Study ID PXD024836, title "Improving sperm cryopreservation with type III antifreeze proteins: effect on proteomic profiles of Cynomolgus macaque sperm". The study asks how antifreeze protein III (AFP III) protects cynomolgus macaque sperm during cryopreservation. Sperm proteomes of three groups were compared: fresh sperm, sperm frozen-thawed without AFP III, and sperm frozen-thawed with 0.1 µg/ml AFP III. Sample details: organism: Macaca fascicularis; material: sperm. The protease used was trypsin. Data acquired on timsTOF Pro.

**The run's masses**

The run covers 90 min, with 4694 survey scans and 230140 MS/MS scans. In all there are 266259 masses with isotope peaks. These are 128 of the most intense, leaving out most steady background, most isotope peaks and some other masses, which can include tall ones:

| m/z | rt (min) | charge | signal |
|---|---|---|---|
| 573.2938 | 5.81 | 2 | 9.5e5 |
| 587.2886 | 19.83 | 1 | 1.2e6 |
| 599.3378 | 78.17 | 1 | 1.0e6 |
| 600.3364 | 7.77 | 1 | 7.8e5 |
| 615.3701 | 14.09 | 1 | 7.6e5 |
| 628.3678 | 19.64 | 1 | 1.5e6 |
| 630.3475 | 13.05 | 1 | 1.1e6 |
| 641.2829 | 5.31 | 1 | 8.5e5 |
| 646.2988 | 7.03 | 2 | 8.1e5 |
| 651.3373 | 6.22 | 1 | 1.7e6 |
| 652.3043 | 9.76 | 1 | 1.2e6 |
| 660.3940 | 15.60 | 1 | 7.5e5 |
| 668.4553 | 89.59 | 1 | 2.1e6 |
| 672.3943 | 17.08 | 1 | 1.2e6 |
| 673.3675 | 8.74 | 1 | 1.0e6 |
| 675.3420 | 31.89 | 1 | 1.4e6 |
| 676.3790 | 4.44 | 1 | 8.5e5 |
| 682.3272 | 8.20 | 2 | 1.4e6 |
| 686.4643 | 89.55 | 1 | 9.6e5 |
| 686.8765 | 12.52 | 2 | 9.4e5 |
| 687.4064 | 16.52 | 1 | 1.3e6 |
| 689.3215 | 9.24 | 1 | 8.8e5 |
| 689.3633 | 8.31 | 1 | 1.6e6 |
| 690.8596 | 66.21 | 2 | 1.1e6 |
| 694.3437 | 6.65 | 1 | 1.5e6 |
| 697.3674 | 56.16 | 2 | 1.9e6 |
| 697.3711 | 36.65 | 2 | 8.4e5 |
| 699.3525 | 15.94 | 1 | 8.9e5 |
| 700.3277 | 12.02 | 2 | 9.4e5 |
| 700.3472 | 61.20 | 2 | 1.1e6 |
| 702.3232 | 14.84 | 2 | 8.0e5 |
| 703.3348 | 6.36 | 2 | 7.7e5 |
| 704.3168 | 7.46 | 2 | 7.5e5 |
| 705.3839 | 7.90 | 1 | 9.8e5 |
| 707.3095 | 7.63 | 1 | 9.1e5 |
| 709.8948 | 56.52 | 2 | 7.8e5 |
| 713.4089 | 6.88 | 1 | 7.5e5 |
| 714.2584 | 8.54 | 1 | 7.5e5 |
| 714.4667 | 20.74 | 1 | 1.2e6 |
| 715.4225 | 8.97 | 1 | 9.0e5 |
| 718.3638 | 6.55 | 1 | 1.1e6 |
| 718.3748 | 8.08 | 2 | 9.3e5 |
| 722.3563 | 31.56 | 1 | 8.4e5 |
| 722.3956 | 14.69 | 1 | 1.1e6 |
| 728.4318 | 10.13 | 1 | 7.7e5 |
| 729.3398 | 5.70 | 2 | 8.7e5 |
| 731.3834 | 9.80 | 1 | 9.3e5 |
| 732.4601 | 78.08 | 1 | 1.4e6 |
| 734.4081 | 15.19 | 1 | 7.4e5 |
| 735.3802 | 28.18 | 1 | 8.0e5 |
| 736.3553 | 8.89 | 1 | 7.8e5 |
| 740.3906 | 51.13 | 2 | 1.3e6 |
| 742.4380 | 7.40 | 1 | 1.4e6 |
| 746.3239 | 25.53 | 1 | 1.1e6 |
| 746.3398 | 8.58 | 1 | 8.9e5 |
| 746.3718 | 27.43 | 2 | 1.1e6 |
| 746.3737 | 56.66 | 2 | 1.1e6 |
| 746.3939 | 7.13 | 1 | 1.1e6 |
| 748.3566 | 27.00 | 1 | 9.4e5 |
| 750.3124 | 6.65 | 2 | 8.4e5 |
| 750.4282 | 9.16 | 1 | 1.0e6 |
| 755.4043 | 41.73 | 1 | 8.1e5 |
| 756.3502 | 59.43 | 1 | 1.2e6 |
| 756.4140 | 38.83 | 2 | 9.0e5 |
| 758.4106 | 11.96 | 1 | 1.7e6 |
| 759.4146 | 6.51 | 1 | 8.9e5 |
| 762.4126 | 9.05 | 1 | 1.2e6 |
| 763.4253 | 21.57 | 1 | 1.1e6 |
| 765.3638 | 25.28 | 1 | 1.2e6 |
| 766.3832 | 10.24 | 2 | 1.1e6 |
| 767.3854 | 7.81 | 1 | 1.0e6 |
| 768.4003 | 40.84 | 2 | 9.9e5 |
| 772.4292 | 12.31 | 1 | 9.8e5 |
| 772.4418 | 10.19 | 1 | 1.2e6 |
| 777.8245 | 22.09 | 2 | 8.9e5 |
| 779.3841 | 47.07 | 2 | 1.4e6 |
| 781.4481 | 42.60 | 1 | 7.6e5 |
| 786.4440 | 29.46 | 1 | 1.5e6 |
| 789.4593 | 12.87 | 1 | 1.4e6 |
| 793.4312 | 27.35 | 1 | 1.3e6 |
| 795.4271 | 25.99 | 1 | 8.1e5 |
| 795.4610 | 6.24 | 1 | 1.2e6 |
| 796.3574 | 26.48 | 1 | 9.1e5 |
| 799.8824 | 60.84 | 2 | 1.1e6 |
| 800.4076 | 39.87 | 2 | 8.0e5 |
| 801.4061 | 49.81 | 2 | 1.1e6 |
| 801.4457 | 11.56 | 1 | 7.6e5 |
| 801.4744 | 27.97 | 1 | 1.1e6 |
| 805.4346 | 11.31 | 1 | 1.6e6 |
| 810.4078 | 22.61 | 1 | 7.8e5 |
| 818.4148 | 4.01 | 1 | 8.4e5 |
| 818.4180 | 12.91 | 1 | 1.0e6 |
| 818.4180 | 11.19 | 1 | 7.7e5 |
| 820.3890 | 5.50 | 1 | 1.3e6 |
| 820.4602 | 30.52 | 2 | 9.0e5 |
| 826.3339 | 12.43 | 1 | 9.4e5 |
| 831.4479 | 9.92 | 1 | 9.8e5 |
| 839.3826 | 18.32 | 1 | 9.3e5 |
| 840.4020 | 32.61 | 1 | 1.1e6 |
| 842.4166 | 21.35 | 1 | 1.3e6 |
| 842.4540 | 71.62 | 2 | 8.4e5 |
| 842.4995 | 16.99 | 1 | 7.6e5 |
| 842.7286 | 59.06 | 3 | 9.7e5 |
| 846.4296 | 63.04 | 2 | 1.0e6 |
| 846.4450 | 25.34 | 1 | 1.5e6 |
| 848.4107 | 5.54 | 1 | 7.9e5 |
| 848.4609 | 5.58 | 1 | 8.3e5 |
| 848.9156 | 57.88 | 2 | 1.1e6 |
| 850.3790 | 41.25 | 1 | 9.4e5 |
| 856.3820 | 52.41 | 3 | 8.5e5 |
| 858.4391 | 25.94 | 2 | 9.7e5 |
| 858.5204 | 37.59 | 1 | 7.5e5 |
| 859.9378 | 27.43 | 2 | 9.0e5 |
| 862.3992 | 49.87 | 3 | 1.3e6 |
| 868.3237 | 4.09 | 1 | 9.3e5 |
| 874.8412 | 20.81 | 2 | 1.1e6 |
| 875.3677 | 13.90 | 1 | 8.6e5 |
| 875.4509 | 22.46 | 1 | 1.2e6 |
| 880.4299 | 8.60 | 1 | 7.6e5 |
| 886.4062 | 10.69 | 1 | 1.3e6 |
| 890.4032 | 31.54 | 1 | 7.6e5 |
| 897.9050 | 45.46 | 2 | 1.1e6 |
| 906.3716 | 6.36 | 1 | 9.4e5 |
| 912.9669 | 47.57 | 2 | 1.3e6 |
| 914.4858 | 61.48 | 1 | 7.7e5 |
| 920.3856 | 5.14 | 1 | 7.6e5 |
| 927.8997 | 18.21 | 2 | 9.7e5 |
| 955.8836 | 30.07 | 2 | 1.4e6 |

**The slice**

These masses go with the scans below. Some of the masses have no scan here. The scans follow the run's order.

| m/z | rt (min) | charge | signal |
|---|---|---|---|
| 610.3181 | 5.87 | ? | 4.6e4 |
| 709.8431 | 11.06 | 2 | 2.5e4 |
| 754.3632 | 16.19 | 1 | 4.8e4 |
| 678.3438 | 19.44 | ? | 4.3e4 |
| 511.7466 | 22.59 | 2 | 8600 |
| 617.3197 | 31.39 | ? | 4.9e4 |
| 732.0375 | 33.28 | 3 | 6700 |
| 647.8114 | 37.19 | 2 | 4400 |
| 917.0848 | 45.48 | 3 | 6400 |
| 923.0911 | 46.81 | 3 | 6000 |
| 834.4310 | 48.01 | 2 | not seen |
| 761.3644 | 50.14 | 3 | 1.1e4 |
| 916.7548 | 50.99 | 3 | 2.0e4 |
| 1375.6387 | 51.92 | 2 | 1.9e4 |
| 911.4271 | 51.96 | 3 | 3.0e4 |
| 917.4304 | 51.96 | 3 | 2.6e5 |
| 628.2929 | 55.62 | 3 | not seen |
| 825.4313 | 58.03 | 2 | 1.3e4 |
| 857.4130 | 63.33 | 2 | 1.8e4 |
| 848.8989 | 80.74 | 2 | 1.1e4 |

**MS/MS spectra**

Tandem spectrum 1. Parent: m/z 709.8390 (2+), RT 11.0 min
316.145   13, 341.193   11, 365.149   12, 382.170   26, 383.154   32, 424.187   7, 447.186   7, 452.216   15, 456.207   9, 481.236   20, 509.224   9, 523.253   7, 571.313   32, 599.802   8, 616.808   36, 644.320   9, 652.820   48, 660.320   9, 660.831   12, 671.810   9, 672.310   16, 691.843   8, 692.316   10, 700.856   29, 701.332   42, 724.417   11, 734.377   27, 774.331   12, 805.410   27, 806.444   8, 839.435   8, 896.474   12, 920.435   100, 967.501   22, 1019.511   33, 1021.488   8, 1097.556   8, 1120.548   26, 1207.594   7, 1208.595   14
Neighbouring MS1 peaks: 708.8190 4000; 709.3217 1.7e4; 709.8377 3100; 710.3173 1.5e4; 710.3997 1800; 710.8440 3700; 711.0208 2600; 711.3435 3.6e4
Peak assignments: 571.313 y5; 734.377 y6; 805.410 y7; 920.435 y8; 1019.511 y9; 1120.548 y10; 652.820 y12^2; 382.170 b4-18; 383.154 b4-17; 481.236 b5-18; 701.332 prec-17^2; 316.145 int. TVD
Best candidate: NPSTVDAYSSHLK (prob. 99%)

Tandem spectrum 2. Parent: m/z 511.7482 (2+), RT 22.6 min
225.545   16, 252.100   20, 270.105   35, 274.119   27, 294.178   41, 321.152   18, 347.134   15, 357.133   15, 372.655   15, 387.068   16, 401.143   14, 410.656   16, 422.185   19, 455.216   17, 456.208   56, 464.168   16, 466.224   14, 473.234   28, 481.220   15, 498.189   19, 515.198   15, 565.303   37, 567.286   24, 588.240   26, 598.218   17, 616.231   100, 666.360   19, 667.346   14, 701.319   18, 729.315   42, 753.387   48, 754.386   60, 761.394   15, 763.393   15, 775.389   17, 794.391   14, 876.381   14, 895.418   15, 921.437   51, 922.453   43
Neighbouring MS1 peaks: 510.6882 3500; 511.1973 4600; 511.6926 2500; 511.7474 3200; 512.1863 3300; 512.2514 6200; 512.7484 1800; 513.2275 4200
Peak assignments: 294.178 y2; 567.286 y4; 666.360 y5; 753.387 y6; 921.437 y8; 270.105 b3; 357.133 b4; 456.208 b5; 616.231 b6; 729.315 b7; 876.381 b8; 598.218 b6-18; 588.240 a6; 701.319 a7; 274.119 int. C[Carbamidomethyl]L; 347.134 int. SVC[Carbamidomethyl]
Best candidate: TE[Dehydrated]GSVC[Carbamidomethyl]LFK (prob. 45%); else T[Dehydrated]EGSVC[Carbamidomethyl]LFK (prob. 35%); else something unlisted (prob. 20%)

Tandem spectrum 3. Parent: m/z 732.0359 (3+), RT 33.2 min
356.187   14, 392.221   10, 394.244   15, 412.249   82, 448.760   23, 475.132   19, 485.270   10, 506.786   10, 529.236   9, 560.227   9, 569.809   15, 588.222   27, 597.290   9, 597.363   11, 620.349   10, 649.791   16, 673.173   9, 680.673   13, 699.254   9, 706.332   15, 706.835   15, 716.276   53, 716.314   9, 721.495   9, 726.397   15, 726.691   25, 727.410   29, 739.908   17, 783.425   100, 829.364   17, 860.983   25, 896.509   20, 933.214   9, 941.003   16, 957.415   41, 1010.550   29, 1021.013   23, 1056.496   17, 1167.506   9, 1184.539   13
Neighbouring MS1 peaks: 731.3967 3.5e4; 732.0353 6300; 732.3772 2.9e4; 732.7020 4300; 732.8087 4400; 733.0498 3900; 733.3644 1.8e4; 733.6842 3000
Peak assignments: 412.249 y4; 597.363 y6; 726.397 y7; 783.425 y8; 392.221 y8^2; 896.509 y9; 448.760 y9^2; 1010.550 y10; 569.809 y11^2; 739.908 y14^2; 680.673 y18^3; 475.132 b4; 588.222 b5; 716.276 b6; 829.364 b7; 957.415 b8; 1056.496 b9; 1184.539 b10; 699.254 b6-17; 1167.506 b10-17; 560.227 a5; 356.187 int. QVQ
Best candidate: GPC[Carbamidomethyl]C[Carbamidomethyl]LQLQVQNLGEGKPPAK (prob. 95%)

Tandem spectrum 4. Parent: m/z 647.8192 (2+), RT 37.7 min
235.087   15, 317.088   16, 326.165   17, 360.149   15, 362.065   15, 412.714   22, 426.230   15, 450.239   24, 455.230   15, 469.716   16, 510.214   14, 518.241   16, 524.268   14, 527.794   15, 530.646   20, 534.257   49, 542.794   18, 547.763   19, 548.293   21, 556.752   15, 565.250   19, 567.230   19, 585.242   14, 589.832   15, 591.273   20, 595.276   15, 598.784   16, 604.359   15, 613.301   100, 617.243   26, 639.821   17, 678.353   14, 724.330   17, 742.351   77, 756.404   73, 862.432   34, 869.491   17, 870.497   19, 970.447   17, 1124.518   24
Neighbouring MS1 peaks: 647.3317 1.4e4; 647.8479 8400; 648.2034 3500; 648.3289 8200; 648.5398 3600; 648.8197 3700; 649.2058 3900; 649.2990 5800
Peak assignments: 450.239 y3; 613.301 y4; 742.351 y5; 970.447 y7; 534.257 y8^2; 1124.518 y9; 724.330 y5-18; 326.165 int. PDL
Best candidate: VAGPDLEYFQR (prob. 99%)

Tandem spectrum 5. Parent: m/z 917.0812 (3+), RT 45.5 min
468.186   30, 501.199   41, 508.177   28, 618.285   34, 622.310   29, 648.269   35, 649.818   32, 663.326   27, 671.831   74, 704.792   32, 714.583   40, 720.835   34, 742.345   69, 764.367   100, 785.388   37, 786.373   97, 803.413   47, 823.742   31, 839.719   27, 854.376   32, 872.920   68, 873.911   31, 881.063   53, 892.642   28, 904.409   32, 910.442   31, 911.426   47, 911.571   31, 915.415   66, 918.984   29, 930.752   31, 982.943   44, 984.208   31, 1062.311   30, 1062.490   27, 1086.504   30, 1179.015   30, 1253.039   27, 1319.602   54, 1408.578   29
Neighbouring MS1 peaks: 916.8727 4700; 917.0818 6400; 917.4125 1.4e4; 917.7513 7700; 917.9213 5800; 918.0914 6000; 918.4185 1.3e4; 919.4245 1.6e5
Peak assignments: 618.285 y5; 786.373 y7; 915.415 y8; 1062.490 y9; 501.199 b4; 742.345 b6; 671.831 b12^2; 764.367 b14^2; 1179.015 b21^2; 910.442 b8-18; 911.426 b8-17
Best candidate: AYHEQLSVAEITNAC[Carbamidomethyl]FEPAN[Ammonia-loss]QM[Oxidation]VK (prob. 20%); else AYHEQLSVAEITNAC[Carbamidomethyl]FEPANQ[Ammonia-loss]M[Oxidation]VK (prob. 15%); else something unlisted (prob. 65%)

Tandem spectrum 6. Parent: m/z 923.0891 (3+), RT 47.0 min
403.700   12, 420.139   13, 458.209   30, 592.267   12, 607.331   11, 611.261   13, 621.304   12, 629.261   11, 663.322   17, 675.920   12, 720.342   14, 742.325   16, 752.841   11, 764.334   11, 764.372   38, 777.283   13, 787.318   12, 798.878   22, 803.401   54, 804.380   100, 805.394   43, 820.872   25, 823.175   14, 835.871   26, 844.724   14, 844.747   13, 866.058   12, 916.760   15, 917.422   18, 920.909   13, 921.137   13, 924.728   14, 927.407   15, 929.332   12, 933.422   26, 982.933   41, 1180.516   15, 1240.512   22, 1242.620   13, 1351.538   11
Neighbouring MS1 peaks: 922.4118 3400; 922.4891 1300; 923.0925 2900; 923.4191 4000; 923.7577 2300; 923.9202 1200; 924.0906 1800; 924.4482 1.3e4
Peak assignments: 804.380 y7; 933.422 y8; 1240.512 y10; 629.261 b5; 621.304 b11^2; 764.372 b14^2; 458.209 y8-18^2; 663.322 b12-17^2; 720.342 b13-17^2; 835.871 b15-17^2
Best candidate: AYHEQLSVAEITNAC[Carbamidomethyl]FEPAN[Deamidated]QM[Oxidation]VK (prob. 20%); else AYHEQLSVAEITNAC[Carbamidomethyl]FEPANQ[Deamidated]M[Oxidation]VK (prob. 5%); else something unlisted (prob. 75%)

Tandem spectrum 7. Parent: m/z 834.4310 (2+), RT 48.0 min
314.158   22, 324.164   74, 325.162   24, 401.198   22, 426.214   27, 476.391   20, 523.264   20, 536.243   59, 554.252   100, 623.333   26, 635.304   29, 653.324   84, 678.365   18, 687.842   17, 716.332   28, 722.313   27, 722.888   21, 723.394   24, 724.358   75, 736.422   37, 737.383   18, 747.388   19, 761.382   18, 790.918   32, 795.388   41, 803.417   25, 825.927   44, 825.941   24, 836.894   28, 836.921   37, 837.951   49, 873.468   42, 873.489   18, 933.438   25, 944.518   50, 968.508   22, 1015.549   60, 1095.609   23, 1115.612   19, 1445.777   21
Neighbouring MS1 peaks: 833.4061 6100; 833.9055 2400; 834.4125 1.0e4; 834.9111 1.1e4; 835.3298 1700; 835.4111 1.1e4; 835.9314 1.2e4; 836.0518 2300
Peak assignments: 623.333 y5; 736.422 y6; 873.489 y7; 944.518 y8; 1015.549 y9; 790.918 y14^2; 324.164 b3; 554.252 b5; 653.324 b6; 724.358 b7; 795.388 b8; 523.264 b10^2; 687.842 b13^2; 761.382 b14^2; 536.243 b5-18; 635.304 b6-18; 825.927 prec-17^2; 401.198 int. TEVA
Best candidate: SHVTEVAAHLTDLFK (prob. 99%)

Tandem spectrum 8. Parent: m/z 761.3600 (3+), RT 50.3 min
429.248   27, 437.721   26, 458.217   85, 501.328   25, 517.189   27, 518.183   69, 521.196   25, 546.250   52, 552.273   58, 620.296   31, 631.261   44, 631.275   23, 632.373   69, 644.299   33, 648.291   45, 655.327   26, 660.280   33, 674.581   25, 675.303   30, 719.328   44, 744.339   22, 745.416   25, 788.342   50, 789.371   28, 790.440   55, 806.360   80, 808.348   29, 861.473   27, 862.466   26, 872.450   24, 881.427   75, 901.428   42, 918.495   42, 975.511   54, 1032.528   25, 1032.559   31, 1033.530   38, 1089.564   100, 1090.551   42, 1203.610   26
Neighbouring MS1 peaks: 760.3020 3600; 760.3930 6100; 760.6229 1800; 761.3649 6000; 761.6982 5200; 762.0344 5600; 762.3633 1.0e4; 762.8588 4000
Peak assignments: 501.328 y4; 632.373 y5; 790.440 y7; 861.473 y8; 918.495 y9; 975.511 y10; 1032.559 y11; 1089.564 y12; 1203.610 y13; 648.291 b6; 719.328 b7; 806.360 b8; 517.189 b5-18; 518.183 b5-17; 631.275 b6-17; 788.342 b8-18; 901.428 b9-18; 620.296 a6; 429.248 int. AMLI
Best candidate: QGEYGLASIC[Carbamidomethyl]NGGGGASAMLIQK (prob. 99%)

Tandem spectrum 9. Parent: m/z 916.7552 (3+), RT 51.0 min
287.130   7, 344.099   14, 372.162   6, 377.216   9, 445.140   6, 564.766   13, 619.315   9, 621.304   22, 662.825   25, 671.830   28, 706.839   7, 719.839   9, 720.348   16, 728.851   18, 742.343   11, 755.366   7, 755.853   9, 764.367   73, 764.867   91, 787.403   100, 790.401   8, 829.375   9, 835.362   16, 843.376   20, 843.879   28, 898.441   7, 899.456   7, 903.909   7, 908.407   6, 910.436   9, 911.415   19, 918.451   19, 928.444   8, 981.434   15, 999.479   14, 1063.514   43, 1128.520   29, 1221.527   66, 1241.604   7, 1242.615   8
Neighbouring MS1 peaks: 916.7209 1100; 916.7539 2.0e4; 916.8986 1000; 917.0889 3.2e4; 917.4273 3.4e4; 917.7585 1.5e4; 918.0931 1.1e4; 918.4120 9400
Peak assignments: 1221.527 y10; 372.162 b3; 742.343 b6; 829.375 b7; 928.444 b8; 999.479 b9; 1128.520 b10; 564.766 b10^2; 1241.604 b11; 621.304 b11^2; 671.830 b12^2; 728.851 b13^2; 764.367 b14^2; 910.436 b8-18; 911.415 b8-17; 662.825 b12-18^2; 719.839 b13-18^2; 755.366 b14-18^2; 755.853 b14-17^2; 287.130 int. TNA; 764.867 b14^2 M+1; 1242.615 b11 M+1
Best candidate: AYHEQLSVAEITNAC[Carbamidomethyl]FE[Dehydrated]PANQM[Oxidation]VK (prob. 35%); else something unlisted (prob. 65%)

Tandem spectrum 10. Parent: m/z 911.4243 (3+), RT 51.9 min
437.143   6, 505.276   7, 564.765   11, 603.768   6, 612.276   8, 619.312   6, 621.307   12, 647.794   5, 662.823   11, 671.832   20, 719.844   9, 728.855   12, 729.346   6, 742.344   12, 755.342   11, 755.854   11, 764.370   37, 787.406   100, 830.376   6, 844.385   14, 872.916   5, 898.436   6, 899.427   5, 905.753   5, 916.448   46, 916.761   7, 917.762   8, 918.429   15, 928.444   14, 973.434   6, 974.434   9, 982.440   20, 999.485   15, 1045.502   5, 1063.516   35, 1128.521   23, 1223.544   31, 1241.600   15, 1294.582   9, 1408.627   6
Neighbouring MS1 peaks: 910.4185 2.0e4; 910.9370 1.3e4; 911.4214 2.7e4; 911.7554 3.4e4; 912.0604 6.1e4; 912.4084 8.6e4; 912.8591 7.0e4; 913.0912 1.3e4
Peak assignments: 505.276 y4; 619.312 y5; 787.406 y7; 916.448 y8; 1063.516 y9; 1223.544 y10; 612.276 y10^2; 1294.582 y11; 647.794 y11^2; 1408.627 y12; 742.344 b6; 928.444 b8; 999.485 b9; 1128.521 b10; 564.765 b10^2; 1241.600 b11; 621.307 b11^2; 662.823 b12^2; 719.844 b13^2; 973.434 b17^2; 898.436 y8-18; 899.427 y8-17; 1045.502 y9-18; 603.768 y10-17^2; 905.753 prec-17^3; 437.143 int. C[Carbamidomethyl]FE
Best candidate: AYHEQLSVAEIT[Dehydrated]NAC[Carbamidomethyl]FEPANQMVK (prob. 90%)

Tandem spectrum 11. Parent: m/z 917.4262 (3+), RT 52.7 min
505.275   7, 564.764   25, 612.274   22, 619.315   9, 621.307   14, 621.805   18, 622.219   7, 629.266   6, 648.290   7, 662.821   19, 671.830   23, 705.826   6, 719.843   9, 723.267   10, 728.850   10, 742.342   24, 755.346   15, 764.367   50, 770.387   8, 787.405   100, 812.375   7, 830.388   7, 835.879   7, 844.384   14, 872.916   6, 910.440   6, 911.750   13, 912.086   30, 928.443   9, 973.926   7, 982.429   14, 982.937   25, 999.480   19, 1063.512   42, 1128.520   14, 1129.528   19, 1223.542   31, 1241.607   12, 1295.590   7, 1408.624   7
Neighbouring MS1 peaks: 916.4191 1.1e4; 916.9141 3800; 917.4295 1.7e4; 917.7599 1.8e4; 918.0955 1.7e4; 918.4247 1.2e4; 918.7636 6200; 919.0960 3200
Compared with scan 10, this peptide measures about 18.01 Da heavier. Shared peaks include that scan's b11^2, y4, y5, y7, y9, y10, y10^2 and y12. Shifted by that mass, divided by the ion's charge: that scan's b12^2 to 671.830, b13^2 to 728.850, b17^2 to 982.429.
Peak assignments: 505.275 y4; 619.315 y5; 787.405 y7; 1063.512 y9; 1223.542 y10; 612.274 y10^2; 1408.624 y12; 629.266 b5; 742.342 b6; 928.443 b8; 999.480 b9; 1128.520 b10; 564.764 b10^2; 1241.607 b11; 621.307 b11^2; 671.830 b12^2; 728.850 b13^2; 764.367 b14^2; 844.384 b15^2; 982.429 b17^2; 910.440 b8-18; 662.821 b12-18^2; 719.843 b13-18^2; 973.926 b17-17^2; 911.750 prec-17^3; 621.805 b11^2 M+1; 912.086 prec-17^3 M+1; 982.937 b17^2 M+1; 1129.528 b10 M+1
Best candidate: AYHEQLSVAEITNAC[Carbamidomethyl]FEPANQMVK (prob. 99%)

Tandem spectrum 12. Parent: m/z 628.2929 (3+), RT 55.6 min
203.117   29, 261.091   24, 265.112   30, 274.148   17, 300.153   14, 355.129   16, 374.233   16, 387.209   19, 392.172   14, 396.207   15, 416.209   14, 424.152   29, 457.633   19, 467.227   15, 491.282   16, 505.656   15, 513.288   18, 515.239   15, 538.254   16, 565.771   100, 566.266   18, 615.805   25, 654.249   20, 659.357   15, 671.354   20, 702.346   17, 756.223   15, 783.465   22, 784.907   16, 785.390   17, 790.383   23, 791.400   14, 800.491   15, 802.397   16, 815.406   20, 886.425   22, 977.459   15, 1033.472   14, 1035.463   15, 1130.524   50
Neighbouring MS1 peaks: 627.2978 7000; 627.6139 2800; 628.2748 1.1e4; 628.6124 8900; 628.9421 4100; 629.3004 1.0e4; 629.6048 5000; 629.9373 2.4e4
Peak assignments: no ion series assigned
Best candidate: not identified

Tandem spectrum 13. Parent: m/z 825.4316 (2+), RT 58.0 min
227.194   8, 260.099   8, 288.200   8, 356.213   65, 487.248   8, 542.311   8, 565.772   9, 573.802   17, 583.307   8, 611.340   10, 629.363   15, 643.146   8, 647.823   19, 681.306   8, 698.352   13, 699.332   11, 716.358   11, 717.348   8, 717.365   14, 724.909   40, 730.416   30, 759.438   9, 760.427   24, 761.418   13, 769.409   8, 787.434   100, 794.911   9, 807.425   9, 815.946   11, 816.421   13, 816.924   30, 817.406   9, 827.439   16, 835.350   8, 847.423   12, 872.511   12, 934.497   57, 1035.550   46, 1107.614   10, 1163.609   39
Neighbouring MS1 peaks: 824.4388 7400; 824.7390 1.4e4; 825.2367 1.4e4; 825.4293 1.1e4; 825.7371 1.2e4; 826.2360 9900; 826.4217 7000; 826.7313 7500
Peak assignments: 288.200 y2; 629.363 y5; 730.416 y6; 787.434 y7; 934.497 y8; 1035.550 y9; 1163.609 y10; 647.823 y11^2; 356.213 b3; 487.248 b4; 716.358 b6; 769.409 y7-18; 573.802 y10-17^2; 698.352 b6-18; 699.332 b6-17; 816.421 prec-18^2; 816.924 prec-17^2
Best candidate: LLEMQTFGTNNLLR (prob. 99%)

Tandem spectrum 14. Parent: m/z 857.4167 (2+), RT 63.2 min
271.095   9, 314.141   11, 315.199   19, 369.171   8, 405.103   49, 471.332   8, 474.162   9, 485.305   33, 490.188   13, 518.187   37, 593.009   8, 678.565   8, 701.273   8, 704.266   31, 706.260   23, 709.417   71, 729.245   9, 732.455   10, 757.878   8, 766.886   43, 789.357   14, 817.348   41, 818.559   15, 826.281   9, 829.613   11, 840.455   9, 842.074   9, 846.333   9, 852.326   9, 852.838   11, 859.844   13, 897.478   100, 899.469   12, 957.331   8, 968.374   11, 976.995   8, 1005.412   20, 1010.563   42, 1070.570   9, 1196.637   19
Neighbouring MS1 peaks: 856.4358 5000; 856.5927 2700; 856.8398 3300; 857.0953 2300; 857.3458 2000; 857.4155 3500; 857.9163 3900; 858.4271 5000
Peak assignments: 315.199 y3; 709.417 y7; 840.455 y8; 897.478 y9; 1010.563 y10; 1196.637 y11; 405.103 b3; 518.187 b4; 704.266 b5; 817.348 b6; 1005.412 b8; 789.357 a6
Best candidate: C[Carbamidomethyl]EDIWLGMPSPIPAK (prob. 99%)

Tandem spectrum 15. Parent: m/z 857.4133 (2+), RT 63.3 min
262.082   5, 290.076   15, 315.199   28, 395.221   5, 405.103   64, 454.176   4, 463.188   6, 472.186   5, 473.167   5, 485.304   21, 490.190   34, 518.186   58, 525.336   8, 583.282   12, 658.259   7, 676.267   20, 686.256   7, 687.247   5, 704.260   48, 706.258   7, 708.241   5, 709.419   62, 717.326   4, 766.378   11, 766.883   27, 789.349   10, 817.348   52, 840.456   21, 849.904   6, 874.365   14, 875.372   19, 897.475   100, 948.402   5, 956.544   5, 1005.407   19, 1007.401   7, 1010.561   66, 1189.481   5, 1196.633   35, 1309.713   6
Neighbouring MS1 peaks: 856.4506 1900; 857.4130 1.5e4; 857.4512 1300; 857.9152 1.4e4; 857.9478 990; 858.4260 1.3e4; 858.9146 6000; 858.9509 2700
The same precursor as scan 14 and at about the same time. Recurring here: that scan's b6, b8, y3, y7, y8, y9, y10 and y11.
Peak assignments: 315.199 y3; 525.336 y5; 709.419 y7; 840.456 y8; 897.475 y9; 1010.561 y10; 1196.633 y11; 1309.713 y12; 290.076 b2; 405.103 b3; 518.186 b4; 704.260 b5; 817.348 b6; 874.365 b7; 1005.407 b8; 1189.481 b10; 686.256 b5-18; 262.082 a2; 490.190 a4; 676.267 a5; 789.349 a6; 395.221 int. PSPI
Best candidate: C[Carbamidomethyl]EDIWLGMPSPIPAK (prob. 99%)

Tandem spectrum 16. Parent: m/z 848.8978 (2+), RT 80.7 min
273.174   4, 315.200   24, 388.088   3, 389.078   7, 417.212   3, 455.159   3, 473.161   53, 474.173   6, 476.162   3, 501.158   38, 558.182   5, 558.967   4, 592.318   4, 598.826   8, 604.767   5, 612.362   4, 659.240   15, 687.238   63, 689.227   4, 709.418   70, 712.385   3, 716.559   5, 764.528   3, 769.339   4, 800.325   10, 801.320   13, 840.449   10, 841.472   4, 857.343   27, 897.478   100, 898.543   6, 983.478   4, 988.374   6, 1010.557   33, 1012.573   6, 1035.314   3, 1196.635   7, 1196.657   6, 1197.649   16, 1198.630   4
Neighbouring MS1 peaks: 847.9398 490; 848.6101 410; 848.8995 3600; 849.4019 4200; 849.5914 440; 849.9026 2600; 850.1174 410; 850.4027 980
Against scan 15, this peptide measures about 17.03 Da lighter. The peaks in common include scan 15's y3, y7, y8, y9, y10 and y11. Moved by the same mass: scan 15's b4 to 501.158, b5 to 687.238, b6 to 800.325, b7 to 857.343, b8 to 988.374.
Peak assignments: 315.200 y3; 612.362 y6; 709.418 y7; 840.449 y8; 897.478 y9; 1010.557 y10; 1196.657 y11; 598.826 y11^2; 388.088 b3; 501.158 b4; 687.238 b5; 800.325 b6; 857.343 b7; 988.374 b8; 659.240 a5
Best candidate: C[Pyro-carbamidomethyl]EDIWLGMPSPIPAK (prob. 70%); else something unlisted (prob. 30%)

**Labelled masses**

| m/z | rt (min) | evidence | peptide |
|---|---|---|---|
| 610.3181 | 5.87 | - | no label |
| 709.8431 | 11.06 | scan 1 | NPSTVDAYSSHLK |
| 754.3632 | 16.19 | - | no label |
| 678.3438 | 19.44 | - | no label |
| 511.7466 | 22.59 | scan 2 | TE[Dehydrated]GSVC[Carbamidomethyl]LFK (site uncertain) |
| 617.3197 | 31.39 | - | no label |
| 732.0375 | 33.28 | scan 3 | GPC[Carbamidomethyl]C[Carbamidomethyl]LQLQVQNLGEGKPPAK |
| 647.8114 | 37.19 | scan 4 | VAGPDLEYFQR |
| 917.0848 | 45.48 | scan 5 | AYHEQLSVAEITNAC[Carbamidomethyl]FEPAN[Ammonia-loss]QM[Oxidation]VK (only a guess) |
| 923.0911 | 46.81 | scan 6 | AYHEQLSVAEITNAC[Carbamidomethyl]FEPAN[Deamidated]QM[Oxidation]VK (only a guess) |
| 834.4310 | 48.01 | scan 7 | SHVTEVAAHLTDLFK |
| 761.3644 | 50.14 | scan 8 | QGEYGLASIC[Carbamidomethyl]NGGGGASAMLIQK |
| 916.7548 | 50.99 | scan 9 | AYHEQLSVAEITNAC[Carbamidomethyl]FE[Dehydrated]PANQM[Oxidation]VK (only a guess) |
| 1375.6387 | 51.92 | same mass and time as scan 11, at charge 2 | AYHEQLSVAEITNAC[Carbamidomethyl]FEPANQMVK |
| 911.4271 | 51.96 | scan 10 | AYHEQLSVAEIT[Dehydrated]NAC[Carbamidomethyl]FEPANQMVK |
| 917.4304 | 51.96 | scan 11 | AYHEQLSVAEITNAC[Carbamidomethyl]FEPANQMVK |
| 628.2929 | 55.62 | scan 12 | no label |
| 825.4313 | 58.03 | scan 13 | LLEMQTFGTNNLLR |
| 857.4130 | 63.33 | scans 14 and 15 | C[Carbamidomethyl]EDIWLGMPSPIPAK |
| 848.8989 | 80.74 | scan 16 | C[Pyro-carbamidomethyl]EDIWLGMPSPIPAK (uncertain) |